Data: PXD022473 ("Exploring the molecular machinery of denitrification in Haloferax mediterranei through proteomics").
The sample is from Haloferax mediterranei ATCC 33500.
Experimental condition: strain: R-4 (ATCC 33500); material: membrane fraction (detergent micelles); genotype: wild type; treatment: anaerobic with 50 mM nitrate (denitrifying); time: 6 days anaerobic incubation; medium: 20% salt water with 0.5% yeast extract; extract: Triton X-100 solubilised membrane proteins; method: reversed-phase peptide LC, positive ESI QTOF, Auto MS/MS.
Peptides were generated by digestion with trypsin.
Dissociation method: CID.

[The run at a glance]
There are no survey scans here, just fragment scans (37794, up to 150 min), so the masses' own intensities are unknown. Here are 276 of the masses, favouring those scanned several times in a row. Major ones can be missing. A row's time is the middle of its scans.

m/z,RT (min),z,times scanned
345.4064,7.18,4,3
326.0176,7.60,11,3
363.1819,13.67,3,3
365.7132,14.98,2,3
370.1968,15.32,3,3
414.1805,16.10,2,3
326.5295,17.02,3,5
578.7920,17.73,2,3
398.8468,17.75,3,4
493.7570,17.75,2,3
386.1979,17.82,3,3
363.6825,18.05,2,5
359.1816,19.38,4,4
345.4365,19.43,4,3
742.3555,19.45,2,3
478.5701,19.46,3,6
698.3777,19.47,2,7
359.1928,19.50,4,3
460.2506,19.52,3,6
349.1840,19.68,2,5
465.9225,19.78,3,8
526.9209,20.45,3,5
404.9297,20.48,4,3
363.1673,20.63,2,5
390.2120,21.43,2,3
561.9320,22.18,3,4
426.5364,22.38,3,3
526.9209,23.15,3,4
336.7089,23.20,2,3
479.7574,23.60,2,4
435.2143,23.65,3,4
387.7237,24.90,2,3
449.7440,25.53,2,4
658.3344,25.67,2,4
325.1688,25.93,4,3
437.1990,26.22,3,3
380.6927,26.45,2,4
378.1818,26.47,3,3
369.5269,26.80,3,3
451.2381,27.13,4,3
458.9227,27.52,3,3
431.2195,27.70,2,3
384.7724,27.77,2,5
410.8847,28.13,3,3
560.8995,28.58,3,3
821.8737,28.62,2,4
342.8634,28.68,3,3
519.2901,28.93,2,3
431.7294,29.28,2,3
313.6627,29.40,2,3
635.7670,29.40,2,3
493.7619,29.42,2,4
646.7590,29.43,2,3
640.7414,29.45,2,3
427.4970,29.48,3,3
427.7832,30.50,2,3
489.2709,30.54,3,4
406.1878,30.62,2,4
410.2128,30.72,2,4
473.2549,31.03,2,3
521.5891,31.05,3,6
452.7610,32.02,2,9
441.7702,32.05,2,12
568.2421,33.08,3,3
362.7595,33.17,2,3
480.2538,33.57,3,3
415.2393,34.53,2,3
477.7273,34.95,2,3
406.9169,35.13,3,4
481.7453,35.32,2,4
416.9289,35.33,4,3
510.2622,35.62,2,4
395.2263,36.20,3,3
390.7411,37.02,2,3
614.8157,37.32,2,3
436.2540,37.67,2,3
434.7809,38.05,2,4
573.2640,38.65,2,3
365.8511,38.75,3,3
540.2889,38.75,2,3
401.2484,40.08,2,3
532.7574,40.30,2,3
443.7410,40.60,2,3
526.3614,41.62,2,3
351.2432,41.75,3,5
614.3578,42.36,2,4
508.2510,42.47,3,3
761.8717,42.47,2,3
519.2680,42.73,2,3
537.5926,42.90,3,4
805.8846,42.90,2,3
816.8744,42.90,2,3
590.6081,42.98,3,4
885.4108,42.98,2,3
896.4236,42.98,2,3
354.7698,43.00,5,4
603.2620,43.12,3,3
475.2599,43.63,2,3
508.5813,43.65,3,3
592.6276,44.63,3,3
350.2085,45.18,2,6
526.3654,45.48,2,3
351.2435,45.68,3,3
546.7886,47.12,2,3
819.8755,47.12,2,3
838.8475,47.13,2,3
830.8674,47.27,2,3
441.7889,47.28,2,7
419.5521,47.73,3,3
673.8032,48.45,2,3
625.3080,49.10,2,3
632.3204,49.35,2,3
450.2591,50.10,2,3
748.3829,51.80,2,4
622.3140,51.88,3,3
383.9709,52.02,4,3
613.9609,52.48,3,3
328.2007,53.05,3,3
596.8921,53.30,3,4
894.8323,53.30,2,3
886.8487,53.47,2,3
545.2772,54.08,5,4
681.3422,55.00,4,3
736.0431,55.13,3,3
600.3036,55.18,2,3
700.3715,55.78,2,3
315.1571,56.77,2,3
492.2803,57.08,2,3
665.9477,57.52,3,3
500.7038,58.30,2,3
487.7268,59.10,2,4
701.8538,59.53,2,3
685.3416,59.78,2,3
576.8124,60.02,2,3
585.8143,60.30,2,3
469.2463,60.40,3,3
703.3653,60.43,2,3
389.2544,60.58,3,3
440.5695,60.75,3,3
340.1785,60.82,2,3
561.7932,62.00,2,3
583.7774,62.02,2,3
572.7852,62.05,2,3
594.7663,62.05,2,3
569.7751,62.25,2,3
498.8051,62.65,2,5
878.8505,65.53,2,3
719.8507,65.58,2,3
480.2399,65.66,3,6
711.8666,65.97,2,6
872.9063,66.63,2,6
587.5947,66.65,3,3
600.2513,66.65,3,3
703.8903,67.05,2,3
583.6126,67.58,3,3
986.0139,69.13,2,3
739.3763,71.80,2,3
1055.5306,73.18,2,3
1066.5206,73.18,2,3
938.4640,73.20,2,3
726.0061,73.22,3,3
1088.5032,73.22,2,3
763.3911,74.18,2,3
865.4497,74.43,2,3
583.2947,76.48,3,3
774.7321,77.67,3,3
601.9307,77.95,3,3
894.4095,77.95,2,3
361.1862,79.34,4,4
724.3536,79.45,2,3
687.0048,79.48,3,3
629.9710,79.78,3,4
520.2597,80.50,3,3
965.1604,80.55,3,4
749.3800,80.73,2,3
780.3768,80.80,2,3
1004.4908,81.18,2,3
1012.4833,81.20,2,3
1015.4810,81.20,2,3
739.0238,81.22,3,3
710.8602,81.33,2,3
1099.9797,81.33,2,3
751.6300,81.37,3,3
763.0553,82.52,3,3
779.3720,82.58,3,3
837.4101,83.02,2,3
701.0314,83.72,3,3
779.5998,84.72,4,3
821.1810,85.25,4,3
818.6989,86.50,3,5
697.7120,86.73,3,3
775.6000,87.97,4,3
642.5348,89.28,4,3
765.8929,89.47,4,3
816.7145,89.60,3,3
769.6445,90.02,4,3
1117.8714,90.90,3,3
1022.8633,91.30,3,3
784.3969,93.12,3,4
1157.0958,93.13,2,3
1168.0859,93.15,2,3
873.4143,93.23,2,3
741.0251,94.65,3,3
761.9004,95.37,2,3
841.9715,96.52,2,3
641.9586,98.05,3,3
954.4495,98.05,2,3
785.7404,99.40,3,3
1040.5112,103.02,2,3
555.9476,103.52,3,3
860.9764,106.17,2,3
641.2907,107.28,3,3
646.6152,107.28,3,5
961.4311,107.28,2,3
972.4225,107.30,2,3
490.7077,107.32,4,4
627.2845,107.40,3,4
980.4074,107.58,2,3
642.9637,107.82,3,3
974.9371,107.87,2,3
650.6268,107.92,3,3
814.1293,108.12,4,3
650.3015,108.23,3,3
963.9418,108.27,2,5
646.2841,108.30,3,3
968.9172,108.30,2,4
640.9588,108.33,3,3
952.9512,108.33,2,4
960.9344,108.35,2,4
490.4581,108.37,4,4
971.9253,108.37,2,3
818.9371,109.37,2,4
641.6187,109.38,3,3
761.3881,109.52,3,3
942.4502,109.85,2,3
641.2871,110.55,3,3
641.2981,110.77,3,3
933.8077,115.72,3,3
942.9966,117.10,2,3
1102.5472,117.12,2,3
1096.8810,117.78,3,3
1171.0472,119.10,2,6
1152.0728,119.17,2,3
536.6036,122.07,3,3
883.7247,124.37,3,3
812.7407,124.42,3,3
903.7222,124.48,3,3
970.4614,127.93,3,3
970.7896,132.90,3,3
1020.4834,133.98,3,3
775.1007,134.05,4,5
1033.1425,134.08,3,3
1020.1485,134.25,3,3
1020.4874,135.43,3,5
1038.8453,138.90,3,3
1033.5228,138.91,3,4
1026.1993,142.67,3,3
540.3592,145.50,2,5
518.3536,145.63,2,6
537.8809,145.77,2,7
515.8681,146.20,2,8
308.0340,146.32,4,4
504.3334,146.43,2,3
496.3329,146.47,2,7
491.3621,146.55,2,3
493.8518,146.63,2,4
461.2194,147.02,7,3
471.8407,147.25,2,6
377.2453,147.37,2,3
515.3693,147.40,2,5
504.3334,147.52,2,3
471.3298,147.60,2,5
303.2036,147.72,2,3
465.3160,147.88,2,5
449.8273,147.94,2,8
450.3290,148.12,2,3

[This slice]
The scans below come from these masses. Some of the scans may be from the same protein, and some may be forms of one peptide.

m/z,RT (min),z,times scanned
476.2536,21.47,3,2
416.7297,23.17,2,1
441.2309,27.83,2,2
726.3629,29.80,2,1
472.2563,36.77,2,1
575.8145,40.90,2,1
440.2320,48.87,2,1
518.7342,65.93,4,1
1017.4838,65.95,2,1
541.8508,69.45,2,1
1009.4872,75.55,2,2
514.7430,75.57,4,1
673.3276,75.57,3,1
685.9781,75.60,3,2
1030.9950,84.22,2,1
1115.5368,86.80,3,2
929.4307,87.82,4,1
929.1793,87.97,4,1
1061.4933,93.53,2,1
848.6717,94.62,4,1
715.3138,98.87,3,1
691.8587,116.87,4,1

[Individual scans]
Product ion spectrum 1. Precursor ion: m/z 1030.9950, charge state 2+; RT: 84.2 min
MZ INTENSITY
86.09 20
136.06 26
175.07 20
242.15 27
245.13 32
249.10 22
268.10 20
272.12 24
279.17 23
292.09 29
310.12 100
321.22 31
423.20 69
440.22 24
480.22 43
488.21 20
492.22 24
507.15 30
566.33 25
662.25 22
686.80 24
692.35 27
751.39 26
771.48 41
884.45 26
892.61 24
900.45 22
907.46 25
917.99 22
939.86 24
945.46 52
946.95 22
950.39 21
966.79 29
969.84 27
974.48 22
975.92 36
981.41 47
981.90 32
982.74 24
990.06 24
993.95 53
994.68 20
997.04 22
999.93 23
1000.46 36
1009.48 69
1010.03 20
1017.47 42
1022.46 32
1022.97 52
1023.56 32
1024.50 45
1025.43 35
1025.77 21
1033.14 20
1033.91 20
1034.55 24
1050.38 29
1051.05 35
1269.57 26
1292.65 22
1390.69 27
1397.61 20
What it could be: no confident match

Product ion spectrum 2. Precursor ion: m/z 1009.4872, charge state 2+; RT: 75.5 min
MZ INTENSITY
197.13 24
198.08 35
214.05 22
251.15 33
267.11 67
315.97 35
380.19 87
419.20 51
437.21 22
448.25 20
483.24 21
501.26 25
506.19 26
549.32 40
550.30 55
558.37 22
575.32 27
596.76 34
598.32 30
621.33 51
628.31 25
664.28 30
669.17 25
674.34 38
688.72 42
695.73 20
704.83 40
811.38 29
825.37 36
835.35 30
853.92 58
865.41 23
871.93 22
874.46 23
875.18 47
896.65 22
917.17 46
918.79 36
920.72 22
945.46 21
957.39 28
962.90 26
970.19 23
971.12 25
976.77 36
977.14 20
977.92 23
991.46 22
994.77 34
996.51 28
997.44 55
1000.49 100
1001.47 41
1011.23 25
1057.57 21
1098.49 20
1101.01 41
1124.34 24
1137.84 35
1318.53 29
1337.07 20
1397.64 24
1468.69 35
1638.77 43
What it could be:
1. EHIGLAEGLGDYASGEMLR [0.90]
Peak assignments: 1098.49 y10 | 1397.64 y13 +EGL | 1468.69 y14 +A | 1638.77 y16 +GL | 267.11 b2 +EH | 380.19 b3 +I | 437.21 b4 +G | 550.30 b5 +L | 621.33 b6 +A | 628.31 b12++ | 674.34 y6-H2O | 811.38 y16-NH3++ | 419.20 b4-H2O | 1000.49 parent-H2O++

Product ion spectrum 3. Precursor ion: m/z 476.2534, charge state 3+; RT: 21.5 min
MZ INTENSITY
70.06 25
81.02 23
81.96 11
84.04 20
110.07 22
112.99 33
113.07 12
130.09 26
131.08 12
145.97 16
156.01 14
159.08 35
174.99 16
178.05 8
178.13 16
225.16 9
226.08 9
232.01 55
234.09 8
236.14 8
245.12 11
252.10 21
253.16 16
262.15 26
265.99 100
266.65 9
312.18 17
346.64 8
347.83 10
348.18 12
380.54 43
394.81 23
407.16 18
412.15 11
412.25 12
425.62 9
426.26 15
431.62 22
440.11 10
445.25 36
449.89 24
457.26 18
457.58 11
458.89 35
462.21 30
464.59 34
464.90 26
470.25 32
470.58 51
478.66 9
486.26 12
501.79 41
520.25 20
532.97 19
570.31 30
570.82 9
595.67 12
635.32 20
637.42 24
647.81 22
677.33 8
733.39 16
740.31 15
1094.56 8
What it could be:
1. GTEHIRPSLSSSR [0.99]
Peak assignments: 262.15 y2 +SR | 733.39 y7 | 445.25 y8++ +R | 501.79 y9++ +I | 570.31 y10++ +H | 159.08 b2 +GT | 245.12 y2-NH3 | 407.16 b4-H2O | 520.25 b5-H2O | 677.33 b6-NH3 | 131.08 a2 | 470.25 parent-H2O+++ | 470.58 parent-NH3+++ | 70.06 imm(P) | 84.04 imm(E-H2O) | 110.07 imm(H)

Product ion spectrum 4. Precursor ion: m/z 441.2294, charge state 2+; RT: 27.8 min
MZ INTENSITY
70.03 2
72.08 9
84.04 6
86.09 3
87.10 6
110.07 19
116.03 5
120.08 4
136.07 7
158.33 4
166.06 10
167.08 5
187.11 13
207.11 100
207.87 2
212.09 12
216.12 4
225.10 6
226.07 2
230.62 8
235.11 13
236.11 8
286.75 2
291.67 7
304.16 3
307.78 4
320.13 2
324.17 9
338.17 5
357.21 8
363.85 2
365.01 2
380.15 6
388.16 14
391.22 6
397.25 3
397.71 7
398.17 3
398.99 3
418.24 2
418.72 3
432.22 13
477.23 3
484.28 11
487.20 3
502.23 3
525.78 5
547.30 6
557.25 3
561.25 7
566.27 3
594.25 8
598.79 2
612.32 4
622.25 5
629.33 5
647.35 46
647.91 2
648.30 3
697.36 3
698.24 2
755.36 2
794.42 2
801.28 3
What it could be:
1. SFYSHIK [0.85]
2. another sequence or form [0.15]
Peak assignments: 397.25 y3 +HIK | 484.28 y4 +S | 647.35 y5 +Y | 794.42 y6 +F | 397.71 y6++ | 235.11 b2 +SF | 398.17 b3 +Y | 629.33 y5-H2O | 380.15 b3-H2O | 207.11 a2 | 432.22 parent-H2O++ | 225.10 int(SH) | 110.07 imm(H) | 120.08 imm(F)

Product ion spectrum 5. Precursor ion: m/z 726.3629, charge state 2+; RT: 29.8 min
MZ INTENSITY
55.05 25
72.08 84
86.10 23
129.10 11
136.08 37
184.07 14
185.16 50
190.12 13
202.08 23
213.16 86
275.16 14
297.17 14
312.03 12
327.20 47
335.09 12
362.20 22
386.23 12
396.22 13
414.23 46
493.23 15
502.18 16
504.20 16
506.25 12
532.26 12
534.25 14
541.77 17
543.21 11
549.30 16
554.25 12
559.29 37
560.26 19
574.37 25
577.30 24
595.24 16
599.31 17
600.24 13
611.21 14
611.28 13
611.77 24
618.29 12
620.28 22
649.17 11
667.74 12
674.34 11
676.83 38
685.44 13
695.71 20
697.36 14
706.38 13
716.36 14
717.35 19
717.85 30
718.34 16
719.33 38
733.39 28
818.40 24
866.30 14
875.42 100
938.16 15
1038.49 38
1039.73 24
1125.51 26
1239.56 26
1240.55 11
What it could be:
1. VLNSYGVGQDGSQK [0.99]
Peak assignments: 362.20 y3 +SQK | 534.25 y5 +DG | 719.33 y7 +GQ | 818.40 y8 +V | 875.42 y9 +G | 1038.49 y10 +Y | 1125.51 y11 +S | 1239.56 y12 +N | 620.28 y12++ | 676.83 y13++ +L | 213.16 b2 +VL | 327.20 b3 +N | 414.23 b4 +S | 577.30 b5 +Y | 733.39 b7 +GV | 554.25 y11-H2O++ | 611.28 y12-H2O++ | 611.77 y12-NH3++ | 396.22 b4-H2O | 559.29 b5-H2O | 560.26 b5-NH3 | 716.36 b7-NH3 | 185.16 a2 | 549.30 a5 | 717.35 parent-H2O++ | 717.85 parent-NH3++ | 184.07 int(NS-H2O) | 202.08 int(NS) | 72.08 imm(V) | 86.10 imm(L/I) | 136.08 imm(Y)

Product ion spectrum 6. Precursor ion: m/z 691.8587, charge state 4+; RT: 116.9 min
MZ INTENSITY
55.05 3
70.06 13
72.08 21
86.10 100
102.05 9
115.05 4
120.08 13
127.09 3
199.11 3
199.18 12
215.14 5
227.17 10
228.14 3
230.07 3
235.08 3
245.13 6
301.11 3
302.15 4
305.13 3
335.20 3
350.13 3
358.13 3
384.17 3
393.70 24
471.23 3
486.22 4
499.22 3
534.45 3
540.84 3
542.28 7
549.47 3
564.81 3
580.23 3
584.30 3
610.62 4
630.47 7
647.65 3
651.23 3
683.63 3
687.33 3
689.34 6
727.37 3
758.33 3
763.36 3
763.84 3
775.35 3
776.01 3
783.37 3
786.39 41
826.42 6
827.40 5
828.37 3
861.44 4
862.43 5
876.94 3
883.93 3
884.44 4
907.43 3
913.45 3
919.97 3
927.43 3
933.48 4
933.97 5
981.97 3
What it could be: no peptide assigned

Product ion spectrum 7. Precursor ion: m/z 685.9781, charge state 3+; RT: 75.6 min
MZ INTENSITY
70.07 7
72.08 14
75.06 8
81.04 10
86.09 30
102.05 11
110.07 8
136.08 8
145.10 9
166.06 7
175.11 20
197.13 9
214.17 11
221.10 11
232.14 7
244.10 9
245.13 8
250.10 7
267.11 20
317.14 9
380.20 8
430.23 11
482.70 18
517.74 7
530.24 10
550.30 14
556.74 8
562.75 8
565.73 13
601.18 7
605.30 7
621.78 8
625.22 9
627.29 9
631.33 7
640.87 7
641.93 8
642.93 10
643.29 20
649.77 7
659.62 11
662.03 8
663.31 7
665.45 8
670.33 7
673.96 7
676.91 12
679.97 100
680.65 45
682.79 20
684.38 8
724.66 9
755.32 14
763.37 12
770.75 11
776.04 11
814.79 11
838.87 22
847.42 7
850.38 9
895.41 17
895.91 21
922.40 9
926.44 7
What it could be:
1. EHIGLAEGLGDYASGEMLR and a calcium ion in place of two protons (+37.947 Da), position not fixed by the fragments [0.40]
2. another sequence or form [0.60]
Peak assignments: 605.30 y5 | 763.37 y7 +AS | 926.44 y8 +Y | 838.87 y16++ | 895.41 y17++ +I | 267.11 b2 +EH | 380.20 b3 +I | 550.30 b5 +GL | 565.73 b11++ | 682.79 b13++ +YA | 556.74 b11-H2O++ | 679.97 parent-H2O+++ | 86.09 imm(L/I) | 110.07 imm(H) | 136.08 imm(Y) | 895.91 y17++ iso1

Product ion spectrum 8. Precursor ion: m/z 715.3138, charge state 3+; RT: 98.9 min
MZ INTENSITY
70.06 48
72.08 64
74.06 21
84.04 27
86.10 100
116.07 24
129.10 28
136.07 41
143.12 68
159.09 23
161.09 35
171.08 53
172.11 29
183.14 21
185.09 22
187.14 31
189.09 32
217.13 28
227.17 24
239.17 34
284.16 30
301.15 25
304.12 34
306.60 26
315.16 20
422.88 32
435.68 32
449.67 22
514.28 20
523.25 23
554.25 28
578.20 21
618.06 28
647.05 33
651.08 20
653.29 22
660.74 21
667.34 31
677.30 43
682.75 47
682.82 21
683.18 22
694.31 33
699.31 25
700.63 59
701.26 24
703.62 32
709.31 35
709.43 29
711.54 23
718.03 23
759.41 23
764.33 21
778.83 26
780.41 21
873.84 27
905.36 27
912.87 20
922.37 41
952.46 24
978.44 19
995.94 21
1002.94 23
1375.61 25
What it could be:
1. TSLSNDLEMYGDIIESYR, carrying a calcium ion in place of two protons (+37.947 Da) at an undetermined site [0.40]
2. another sequence or form [0.60]
Peak assignments: 554.25 y4 | 667.34 y5 +I | 780.41 y6 +I | 952.46 y8 +GD | 1375.61 y11 +EMY | 978.44 y16++ | 189.09 b2 +TS | 912.87 y15-H2O++ | 171.08 b2-H2O | 284.16 b3-H2O | 74.06 a1 | 161.09 a2 | 709.31 parent-H2O+++ | 315.16 int(LSN) | 84.04 imm(E-H2O) | 86.10 imm(L/I)

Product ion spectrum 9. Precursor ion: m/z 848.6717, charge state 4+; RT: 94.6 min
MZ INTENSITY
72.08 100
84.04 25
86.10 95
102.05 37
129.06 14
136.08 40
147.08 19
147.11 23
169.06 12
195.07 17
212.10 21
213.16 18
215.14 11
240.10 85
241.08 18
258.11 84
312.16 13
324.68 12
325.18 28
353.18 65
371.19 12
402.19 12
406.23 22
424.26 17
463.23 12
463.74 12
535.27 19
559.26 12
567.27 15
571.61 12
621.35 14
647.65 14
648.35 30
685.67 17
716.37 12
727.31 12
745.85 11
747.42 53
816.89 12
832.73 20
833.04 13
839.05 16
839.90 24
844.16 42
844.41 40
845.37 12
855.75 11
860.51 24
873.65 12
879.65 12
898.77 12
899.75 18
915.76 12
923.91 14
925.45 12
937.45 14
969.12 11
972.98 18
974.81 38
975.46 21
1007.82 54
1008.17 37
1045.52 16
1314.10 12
What it could be:
1. EQLVDLEEHTHVIDHYLEDDTLVLESATK [0.90]
Peak assignments: 147.11 y1 +K | 406.23 y4 +SAT | 535.27 y5 +E | 648.35 y6 +L | 324.68 y6++ | 747.42 y7 +V | 860.51 y8 +L | 855.75 y22+++ | 898.77 y23+++ +E | 974.81 y25+++ +DL | 1007.82 y26+++ +V | 1045.52 y27+++ +L | 258.11 b2 +EQ | 371.19 b3 +L | 972.98 y17-NH3++ | 240.10 b2-H2O | 241.08 b2-NH3 | 353.18 b3-H2O | 567.27 b5-H2O | 1314.10 b22-H2O++ | 102.05 a1 | 844.16 parent-H2O++++ | 844.41 parent-NH3++++ | 213.16 int(LV) | 215.14 int(TL) | 72.08 imm(V) | 86.10 imm(L/I) | 136.08 imm(Y)

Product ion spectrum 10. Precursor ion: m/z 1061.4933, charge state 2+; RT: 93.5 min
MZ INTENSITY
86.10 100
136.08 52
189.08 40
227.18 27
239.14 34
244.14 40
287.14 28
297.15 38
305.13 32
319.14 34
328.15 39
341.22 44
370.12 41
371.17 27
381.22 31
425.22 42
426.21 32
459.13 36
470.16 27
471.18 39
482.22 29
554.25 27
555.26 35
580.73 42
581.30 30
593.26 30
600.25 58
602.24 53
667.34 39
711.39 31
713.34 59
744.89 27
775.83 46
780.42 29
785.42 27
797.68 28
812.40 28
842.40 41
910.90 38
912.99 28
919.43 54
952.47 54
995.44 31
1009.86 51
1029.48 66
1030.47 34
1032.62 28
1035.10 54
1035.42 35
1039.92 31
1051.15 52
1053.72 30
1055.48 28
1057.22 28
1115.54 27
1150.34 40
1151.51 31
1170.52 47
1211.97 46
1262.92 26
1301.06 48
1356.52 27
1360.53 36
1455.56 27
What it could be:
1. TSLSNDLEM(+15.99)YGDIIESYR [0.90]
Peak assignments: 425.22 y3 +SYR | 554.25 y4 +E | 667.34 y5 +I | 780.42 y6 +I | 952.47 y8 +GD | 1115.54 y9 +Y | 910.90 y15++ | 189.08 b2 +TS | 1170.52 b10 | 600.25 b6-H2O | 713.34 b7-H2O | 842.40 b8-H2O | 1029.48 parent-CH4SO++ | 86.10 imm(L/I) | 136.08 imm(Y)

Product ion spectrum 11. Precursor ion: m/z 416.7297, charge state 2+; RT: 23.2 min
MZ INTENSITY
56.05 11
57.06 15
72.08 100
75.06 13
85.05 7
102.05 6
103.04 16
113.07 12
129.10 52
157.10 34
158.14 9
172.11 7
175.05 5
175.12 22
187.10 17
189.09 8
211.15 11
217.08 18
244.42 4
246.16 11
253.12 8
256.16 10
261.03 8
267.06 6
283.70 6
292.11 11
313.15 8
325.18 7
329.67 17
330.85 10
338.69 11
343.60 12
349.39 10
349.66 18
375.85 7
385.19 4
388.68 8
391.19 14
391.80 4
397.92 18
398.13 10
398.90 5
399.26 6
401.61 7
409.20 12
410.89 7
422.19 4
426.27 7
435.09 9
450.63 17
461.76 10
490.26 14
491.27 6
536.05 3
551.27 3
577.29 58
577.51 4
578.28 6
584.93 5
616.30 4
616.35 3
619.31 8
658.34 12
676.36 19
What it could be:
1. GVVSVTDR [0.98]
Peak assignments: 175.12 y1 +R | 391.19 y3 +TD | 490.26 y4 +V | 577.29 y5 +S | 676.36 y6 +V | 157.10 b2 +GV | 256.16 b3 +V | 658.34 b7 | 329.67 y6-H2O++ | 129.10 a2 | 189.09 int(TD-CO) | 217.08 int(TD) | 72.08 imm(V)

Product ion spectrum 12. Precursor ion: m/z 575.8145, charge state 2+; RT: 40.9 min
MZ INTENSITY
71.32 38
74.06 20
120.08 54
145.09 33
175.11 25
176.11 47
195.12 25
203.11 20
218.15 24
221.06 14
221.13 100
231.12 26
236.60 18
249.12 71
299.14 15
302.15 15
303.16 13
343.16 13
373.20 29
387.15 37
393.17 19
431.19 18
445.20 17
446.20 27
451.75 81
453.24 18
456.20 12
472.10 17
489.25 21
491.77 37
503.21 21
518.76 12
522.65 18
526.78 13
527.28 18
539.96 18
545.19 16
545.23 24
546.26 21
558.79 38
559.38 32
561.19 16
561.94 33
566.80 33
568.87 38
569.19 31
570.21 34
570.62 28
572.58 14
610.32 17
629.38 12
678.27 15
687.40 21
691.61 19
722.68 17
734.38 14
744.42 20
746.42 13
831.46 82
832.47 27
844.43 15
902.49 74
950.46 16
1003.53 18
What it could be:
1. FTASGGEVLAAK [0.99]
Peak assignments: 218.15 y2 +AK | 687.40 y7 | 744.42 y8 +G | 831.46 y9 +S | 902.49 y10 +A | 451.75 y10++ | 1003.53 y11 +T | 249.12 b2 +FT | 231.12 b2-H2O | 302.15 b3-H2O | 446.20 b5-H2O | 844.43 b9-H2O | 221.13 a2 | 566.80 parent-H2O++ | 74.06 imm(T) | 120.08 imm(F)

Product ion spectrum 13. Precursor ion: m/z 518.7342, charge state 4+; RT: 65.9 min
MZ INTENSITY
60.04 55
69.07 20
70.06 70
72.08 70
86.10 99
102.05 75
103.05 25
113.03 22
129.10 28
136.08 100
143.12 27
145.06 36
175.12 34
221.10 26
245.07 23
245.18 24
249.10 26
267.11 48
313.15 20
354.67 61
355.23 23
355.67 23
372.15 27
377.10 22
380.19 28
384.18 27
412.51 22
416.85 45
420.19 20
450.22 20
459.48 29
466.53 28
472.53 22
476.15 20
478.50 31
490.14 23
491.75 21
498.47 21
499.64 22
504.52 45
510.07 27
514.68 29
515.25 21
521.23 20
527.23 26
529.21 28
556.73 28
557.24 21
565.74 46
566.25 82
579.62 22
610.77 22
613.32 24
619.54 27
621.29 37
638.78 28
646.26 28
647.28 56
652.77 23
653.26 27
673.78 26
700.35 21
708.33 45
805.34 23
What it could be:
1. EHIGLAEGLGDYASGEM(+15.99)LR with a calcium ion in place of two protons (+37.947 Da) (unlocalised) [0.40]
2. another sequence or form [0.60]
Peak assignments: 175.12 y1 +R | 621.29 y5 | 708.33 y6 +S | 354.67 y6++ | 267.11 b2 +EH | 380.19 b3 +I | 565.74 b11++ | 647.28 b12++ +Y | 249.10 b2-H2O | 556.73 b11-H2O++ | 673.78 b13-H2O++ | 102.05 a1 | 60.04 imm(S) | 86.10 imm(L/I) | 136.08 imm(Y)

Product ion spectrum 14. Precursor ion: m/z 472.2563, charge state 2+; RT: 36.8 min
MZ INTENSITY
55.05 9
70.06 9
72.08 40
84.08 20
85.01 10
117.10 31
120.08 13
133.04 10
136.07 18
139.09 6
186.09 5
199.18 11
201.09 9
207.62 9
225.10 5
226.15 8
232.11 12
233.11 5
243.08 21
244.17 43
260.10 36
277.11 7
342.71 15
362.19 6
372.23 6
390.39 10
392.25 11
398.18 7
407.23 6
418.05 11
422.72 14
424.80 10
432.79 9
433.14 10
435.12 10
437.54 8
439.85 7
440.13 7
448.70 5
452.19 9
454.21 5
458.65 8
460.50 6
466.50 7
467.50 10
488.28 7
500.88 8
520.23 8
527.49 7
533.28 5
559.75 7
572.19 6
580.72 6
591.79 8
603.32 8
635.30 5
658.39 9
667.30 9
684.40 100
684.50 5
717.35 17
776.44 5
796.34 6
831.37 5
What it could be:
1. VC(+57.02)PVEAIR [0.85]
2. another sequence or form [0.15]
Peak assignments: 488.28 y4 | 684.40 y6 +PV | 342.71 y6++ | 422.72 y7++ +C(+57.02) | 260.10 b2 +VC(+57.02) | 232.11 a2 | 70.06 imm(P) | 72.08 imm(V)

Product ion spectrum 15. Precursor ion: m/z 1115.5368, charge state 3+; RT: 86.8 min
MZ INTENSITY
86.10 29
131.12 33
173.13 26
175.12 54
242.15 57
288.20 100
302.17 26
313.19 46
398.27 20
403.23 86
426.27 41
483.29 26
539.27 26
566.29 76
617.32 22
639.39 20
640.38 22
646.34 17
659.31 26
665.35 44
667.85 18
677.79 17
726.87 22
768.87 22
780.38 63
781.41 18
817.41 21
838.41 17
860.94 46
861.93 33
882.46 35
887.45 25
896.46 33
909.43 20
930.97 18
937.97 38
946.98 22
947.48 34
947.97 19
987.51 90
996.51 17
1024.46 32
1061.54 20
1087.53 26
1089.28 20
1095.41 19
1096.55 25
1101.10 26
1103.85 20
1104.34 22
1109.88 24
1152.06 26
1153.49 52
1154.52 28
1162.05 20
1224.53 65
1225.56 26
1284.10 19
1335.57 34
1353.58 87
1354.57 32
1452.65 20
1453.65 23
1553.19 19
What it could be:
1. IQALGGVPHASMATLSDAATVEAEDEDVYDIR [0.99]
Peak assignments: 175.12 y1 +R | 288.20 y2 +I | 403.23 y3 +D | 566.29 y4 +Y | 665.35 y5 +V | 780.38 y6 +D | 909.43 y7 +E | 1024.46 y8 +D | 1153.49 y9 +E | 1224.53 y10 +A | 1353.58 y11 +E | 1452.65 y12 +V | 242.15 b2 +IQ | 313.19 b3 +A | 426.27 b4 +L | 483.29 b5 +G | 639.39 b7 +GV | 617.32 b13++ | 667.85 b14++ +T | 860.94 b18++ | 896.46 b19++ +A | 946.98 b20++ +T | 996.51 b21++ +V | 1096.55 b23++ +EA | 1335.57 y11-H2O | 887.45 b19-H2O++ | 937.97 b20-H2O++ | 987.51 b21-H2O++ | 1087.53 b23-H2O++ | 1152.06 b24-H2O++ | 398.27 a4 | 1109.88 parent-NH3+++ | 86.10 imm(L/I) | 947.48 b20++ iso1 | 1453.65 y12 iso1

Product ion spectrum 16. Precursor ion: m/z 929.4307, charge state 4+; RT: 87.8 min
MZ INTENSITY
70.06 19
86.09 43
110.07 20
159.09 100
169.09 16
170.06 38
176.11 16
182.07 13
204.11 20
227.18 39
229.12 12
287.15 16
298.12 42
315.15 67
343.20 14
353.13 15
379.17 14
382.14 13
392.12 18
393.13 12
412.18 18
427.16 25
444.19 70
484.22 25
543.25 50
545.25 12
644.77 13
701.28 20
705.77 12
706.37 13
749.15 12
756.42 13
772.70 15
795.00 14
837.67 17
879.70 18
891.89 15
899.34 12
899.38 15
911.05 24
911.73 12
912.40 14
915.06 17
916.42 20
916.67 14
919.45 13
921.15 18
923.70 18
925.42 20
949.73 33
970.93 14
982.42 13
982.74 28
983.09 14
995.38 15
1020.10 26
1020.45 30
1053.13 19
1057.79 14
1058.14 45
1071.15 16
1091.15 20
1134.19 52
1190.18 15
What it could be:
1. WQEVILVDPNHPAIQNDDDLNWIC(+57.02)NDDHDGR selected as M+1 [0.75]
2. another sequence or form [0.25]
Peak assignments: 484.22 y4 | 701.28 y11++ | 795.00 y20+++ | 911.05 y23+++ +PNH | 982.42 y25+++ +VD | 1020.10 y26+++ +L | 1057.79 y27+++ +I | 315.15 b2 +WQ | 444.19 b3 +E | 543.25 b4 +V | 298.12 b2-NH3 | 427.16 b3-NH3 | 919.45 b16-NH3++ | 287.15 a2 | 227.18 int(IL) | 229.12 int(EV) | 70.06 imm(P) | 86.09 imm(L/I) | 110.07 imm(H) | 159.09 imm(W)

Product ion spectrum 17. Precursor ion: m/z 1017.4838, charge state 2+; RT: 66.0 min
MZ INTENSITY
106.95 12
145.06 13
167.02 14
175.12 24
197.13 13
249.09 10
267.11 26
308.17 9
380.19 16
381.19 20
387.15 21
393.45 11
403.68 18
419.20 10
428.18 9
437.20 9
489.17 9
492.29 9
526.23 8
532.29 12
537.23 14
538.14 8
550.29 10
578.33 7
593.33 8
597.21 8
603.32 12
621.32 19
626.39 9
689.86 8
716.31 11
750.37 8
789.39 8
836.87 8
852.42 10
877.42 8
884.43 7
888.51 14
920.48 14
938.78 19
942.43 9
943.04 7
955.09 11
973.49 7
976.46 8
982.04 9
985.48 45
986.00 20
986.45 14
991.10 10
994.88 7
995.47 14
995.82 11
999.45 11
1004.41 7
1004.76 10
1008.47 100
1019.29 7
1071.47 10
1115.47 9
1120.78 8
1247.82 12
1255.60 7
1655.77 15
Compared with scan 2, this peptide measures about 15.99 Da heavier. Shared peaks include scan 2's b2, b3, b5 and b6.
What it could be:
1. EHIGLAEGLGDYASGEM(+15.99)LR [0.99]
Peak assignments: 175.12 y1 +R | 942.43 y8 | 884.43 y17++ | 267.11 b2 +EH | 380.19 b3 +I | 550.29 b5 +GL | 621.32 b6 +A | 750.37 b7 +E | 920.48 b9 +GL | 1255.60 b12 +GDY | 249.09 b2-H2O | 419.20 b4-H2O | 532.29 b5-H2O | 603.32 b6-H2O | 789.39 b8-H2O | 985.48 parent-CH4SO++ | 1008.47 parent-H2O++

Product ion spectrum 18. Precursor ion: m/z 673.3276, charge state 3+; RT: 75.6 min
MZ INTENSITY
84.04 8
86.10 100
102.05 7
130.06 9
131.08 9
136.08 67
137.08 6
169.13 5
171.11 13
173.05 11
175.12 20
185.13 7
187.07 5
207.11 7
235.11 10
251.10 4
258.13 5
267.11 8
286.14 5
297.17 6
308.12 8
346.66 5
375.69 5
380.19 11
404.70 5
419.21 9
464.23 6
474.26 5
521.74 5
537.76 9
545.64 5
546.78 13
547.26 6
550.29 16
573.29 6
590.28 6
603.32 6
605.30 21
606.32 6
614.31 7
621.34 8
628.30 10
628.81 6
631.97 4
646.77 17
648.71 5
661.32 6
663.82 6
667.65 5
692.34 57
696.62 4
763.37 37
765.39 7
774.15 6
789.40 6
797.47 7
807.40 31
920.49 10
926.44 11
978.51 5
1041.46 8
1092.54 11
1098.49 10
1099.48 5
Same neutral mass as scan 2, in a different charge state and at about the same time. Shared peaks include scan 2's b2, b3, b5, b6, b12++ and y10.
What it could be:
1. EHIGLAEGLGDYASGEMLR [0.99]
Peak assignments: 175.12 y1 +R | 605.30 y5 | 692.34 y6 +S | 763.37 y7 +A | 926.44 y8 +Y | 1041.46 y9 +D | 1098.49 y10 +G | 267.11 b2 +EH | 380.19 b3 +I | 550.29 b5 +GL | 621.34 b6 +A | 375.69 b7++ +E | 807.40 b8 +G | 920.49 b9 +L | 1092.54 b11 +GD | 546.78 b11++ | 628.30 b12++ +Y | 663.82 b13++ +A | 419.21 b4-H2O | 603.32 b6-H2O | 789.40 b8-H2O | 537.76 b11-H2O++ | 102.05 a1 | 667.65 parent-NH3+++ | 171.11 int(IG) | 185.13 int(LA) | 187.07 int(EG) | 235.11 int(YA) | 286.14 int(LGD) | 86.10 imm(L/I) | 136.08 imm(Y) | 137.08 imm(Y) iso1

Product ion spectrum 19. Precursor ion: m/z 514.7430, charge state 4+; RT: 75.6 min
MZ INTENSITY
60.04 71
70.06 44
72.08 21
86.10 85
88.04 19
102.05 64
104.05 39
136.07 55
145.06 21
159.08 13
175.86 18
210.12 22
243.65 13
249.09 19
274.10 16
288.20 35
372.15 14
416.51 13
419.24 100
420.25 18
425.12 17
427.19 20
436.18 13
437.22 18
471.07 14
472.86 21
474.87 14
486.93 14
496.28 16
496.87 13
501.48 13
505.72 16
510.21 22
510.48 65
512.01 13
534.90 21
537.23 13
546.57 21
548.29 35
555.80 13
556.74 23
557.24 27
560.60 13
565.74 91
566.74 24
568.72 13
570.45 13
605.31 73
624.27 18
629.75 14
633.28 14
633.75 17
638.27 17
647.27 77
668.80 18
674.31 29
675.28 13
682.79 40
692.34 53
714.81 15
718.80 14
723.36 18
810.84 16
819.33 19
Compared with scan 18, the neutral mass is about 37.98 Da heavier. Recurring here: that scan's y5 and y6. Moved by the same mass, divided by the ion's charge: that scan's b12++ to 647.27, b13++ to 682.79.
What it could be:
1. EHIGLAEGLGDYASGEMLR + a potassium ion in place of a proton (+37.956 Da) (site open) [0.90]
Peak assignments: 288.20 y2 +LR | 419.24 y3 +M | 210.12 y3++ | 548.29 y4 +E | 605.31 y5 +G | 692.34 y6 +S | 568.72 y10++ | 437.22 b4 | 565.74 b11++ | 647.27 b12++ +Y | 682.79 b13++ +A | 819.33 b16++ +SGE | 674.31 y6-H2O | 556.74 b11-H2O++ | 638.27 b12-H2O++ | 102.05 a1 | 510.48 parent-NH3++++ | 145.06 int(SG) | 274.10 int(SGE) | 60.04 imm(S) | 86.10 imm(L/I) | 104.05 imm(M) | 136.07 imm(Y) | 557.24 b11-H2O++ iso1

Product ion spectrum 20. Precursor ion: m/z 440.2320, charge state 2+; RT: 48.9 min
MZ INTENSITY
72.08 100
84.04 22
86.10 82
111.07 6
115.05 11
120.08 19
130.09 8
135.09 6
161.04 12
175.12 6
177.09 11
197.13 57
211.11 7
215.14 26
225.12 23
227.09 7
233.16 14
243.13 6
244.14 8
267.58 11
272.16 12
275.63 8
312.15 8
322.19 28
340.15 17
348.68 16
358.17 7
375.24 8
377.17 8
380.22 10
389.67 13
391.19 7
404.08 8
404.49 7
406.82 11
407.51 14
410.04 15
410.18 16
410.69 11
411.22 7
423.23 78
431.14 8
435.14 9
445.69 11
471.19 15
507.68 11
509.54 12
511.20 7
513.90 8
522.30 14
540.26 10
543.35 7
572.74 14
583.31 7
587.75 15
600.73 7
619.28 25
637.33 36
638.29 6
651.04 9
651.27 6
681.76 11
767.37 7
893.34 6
What it could be:
1. ELDVTFR [0.99]
Peak assignments: 175.12 y1 +R | 322.19 y2 +F | 423.23 y3 +T | 522.30 y4 +V | 637.33 y5 +D | 243.13 b2 +EL | 358.17 b3 +D | 225.12 b2-H2O | 340.15 b3-H2O | 540.26 b5-H2O | 215.14 a2 | 72.08 imm(V) | 84.04 imm(E-H2O) | 86.10 imm(L/I) | 120.08 imm(F)

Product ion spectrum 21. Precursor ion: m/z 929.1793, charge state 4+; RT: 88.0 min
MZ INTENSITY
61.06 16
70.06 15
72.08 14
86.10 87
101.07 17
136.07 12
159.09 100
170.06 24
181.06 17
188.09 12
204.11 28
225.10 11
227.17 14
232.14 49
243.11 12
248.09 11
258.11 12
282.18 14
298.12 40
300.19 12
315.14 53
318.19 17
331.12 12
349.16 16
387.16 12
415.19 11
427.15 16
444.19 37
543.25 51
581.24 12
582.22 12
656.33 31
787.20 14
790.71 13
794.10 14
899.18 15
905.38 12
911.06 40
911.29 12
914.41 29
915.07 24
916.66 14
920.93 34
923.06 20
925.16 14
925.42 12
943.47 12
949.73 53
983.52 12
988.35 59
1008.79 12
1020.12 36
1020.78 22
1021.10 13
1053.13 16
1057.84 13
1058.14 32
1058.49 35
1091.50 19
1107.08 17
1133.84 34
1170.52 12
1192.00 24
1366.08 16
What it could be:
1. WQEVILVDPNHPAIQNDDDLNWIC(+57.02)NDDHDGR [0.90]
Peak assignments: 232.14 y2 +GR | 988.35 y8 | 1192.00 y20++ | 1366.08 y23++ +PNH | 911.06 y23+++ | 1020.12 y26+++ +LVD | 1133.84 y29+++ +EVI | 315.14 b2 +WQ | 444.19 b3 +E | 543.25 b4 +V | 656.33 b5 +I | 983.52 b8 +LVD | 581.24 y5-H2O | 582.22 y5-NH3 | 298.12 b2-NH3 | 1091.50 b19-H2O++ | 227.17 int(IL) | 258.11 int(QE) | 282.18 int(PAI) | 349.16 int(PNH) | 70.06 imm(P) | 72.08 imm(V) | 86.10 imm(L/I) | 159.09 imm(W)

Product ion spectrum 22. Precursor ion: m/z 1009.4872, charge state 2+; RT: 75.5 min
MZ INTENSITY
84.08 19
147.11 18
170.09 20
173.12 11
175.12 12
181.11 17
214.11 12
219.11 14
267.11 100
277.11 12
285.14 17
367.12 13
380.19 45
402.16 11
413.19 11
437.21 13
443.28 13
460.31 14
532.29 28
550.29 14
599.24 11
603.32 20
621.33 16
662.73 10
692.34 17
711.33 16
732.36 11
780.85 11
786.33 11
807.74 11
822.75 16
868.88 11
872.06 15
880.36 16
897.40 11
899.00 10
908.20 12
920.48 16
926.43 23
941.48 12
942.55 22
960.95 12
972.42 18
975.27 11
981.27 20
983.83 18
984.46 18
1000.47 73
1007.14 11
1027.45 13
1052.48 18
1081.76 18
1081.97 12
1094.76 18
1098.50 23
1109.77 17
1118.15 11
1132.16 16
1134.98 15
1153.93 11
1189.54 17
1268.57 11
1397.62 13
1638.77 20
The same precursor as scan 2 and at about the same time. The peaks in common include scan 2's b2, b3, b4, b5, b6, y10, y13 and y16.
What it could be:
1. EHIGLAEGLGDYASGEMLR [0.99]
Peak assignments: 175.12 y1 +R | 692.34 y6 | 926.43 y8 +YA | 1098.50 y10 +GD | 1268.57 y12 +GL | 1397.62 y13 +E | 1638.77 y16 +GLA | 267.11 b2 +EH | 380.19 b3 +I | 437.21 b4 +G | 550.29 b5 +L | 621.33 b6 +A | 920.48 b9 +EGL | 532.29 b5-H2O | 603.32 b6-H2O | 732.36 b7-H2O | 1000.47 parent-H2O++

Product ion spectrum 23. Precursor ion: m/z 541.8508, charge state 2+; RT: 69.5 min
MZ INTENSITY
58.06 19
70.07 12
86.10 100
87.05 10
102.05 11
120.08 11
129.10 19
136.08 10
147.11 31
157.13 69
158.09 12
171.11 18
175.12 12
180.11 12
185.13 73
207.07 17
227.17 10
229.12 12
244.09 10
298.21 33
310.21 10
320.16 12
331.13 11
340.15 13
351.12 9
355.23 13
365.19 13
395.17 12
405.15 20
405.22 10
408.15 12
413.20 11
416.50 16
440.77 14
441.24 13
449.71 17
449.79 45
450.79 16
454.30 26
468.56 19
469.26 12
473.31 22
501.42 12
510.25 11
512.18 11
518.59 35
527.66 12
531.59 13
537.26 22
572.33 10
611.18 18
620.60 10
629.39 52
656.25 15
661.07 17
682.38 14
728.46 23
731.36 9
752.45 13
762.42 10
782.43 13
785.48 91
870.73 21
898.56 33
What it could be:
1. ALIGVGVAAAIK [0.99]
Peak assignments: 147.11 y1 +K | 473.31 y5 | 629.39 y7 +GV | 728.46 y8 +V | 785.48 y9 +G | 898.56 y10 +I | 449.79 y10++ | 185.13 b2 +AL | 355.23 b4 +IG | 454.30 b5 +V | 157.13 a2 | 171.11 int(IG) | 86.10 imm(L/I)

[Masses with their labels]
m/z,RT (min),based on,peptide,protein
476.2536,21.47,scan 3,GTEHIRPSLSSSR,rpl15A
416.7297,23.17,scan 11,GVVSVTDR,Uncharacterized protein (I3R3E0)
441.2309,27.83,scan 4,SFYSHIK,rpl15A
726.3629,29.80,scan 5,VLNSYGVGQDGSQK,rpl15A
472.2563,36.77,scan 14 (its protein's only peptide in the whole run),VC(+57.02)PVEAIR,Ferredoxin (I3R0J8) (rests on one peptide)
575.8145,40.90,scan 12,FTASGGEVLAAK,Uncharacterized protein (I3R3E0)
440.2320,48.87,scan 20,ELDVTFR,Uncharacterized protein (I3R3E0)
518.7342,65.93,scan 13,EHIGLAEGLGDYASGEM(+15.99)LR with a calcium ion in place of two protons (+37.947 Da); the site is not settled (only a guess),"dps, if the peptide is right"
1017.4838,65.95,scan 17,EHIGLAEGLGDYASGEM(+15.99)LR,dps
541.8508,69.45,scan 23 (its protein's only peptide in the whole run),ALIGVGVAAAIK,Alkylhydroperoxidase (I3R301) (rests on one peptide)
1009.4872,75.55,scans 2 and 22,EHIGLAEGLGDYASGEMLR,dps
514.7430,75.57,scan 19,EHIGLAEGLGDYASGEMLR with a potassium ion in place of a proton (+37.956 Da) (unlocalised),dps
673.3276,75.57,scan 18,EHIGLAEGLGDYASGEMLR,dps
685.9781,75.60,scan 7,EHIGLAEGLGDYASGEMLR + a calcium ion in place of two protons (+37.947 Da) (site open) (only a guess),"dps, if the peptide is right"
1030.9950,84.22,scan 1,not assigned,-
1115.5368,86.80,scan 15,IQALGGVPHASMATLSDAATVEAEDEDVYDIR,dps
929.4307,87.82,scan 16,WQEVILVDPNHPAIQNDDDLNWIC(+57.02)NDDHDGR selected as M+1 (uncertain),"rpl15A, if the peptide is right"
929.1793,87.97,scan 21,WQEVILVDPNHPAIQNDDDLNWIC(+57.02)NDDHDGR,rpl15A
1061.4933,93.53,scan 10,TSLSNDLEM(+15.99)YGDIIESYR,dps
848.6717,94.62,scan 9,EQLVDLEEHTHVIDHYLEDDTLVLESATK,dps
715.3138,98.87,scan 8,"TSLSNDLEMYGDIIESYR, carrying a calcium ion in place of two protons (+37.947 Da) at an undetermined site (only a guess)","dps, if the peptide is right"
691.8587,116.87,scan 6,not assigned,-

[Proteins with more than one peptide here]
- Scans 2, 9, 10, 15, 17, 18, 19 and 22: 4 peptides of DNA polymerase III subunit beta (dps, I3R581). These scans cover residues 84-181 of its 181 residues. Scans 7, 8 and 13 may belong here too.
- Scans 3, 4, 5 and 21: 4 peptides of Large ribosomal subunit protein eL15 (rpl15A, I3R1Z8). These scans cover residues 4-10, 115-159 and 180-192 of its 196 residues. Scan 16 may belong here too.
- Scans 11, 12 and 20: 3 peptides of Uncharacterized protein (HFX_1034, I3R3E0). These scans cover residues 42-60 and 72-79 of its 157 residues.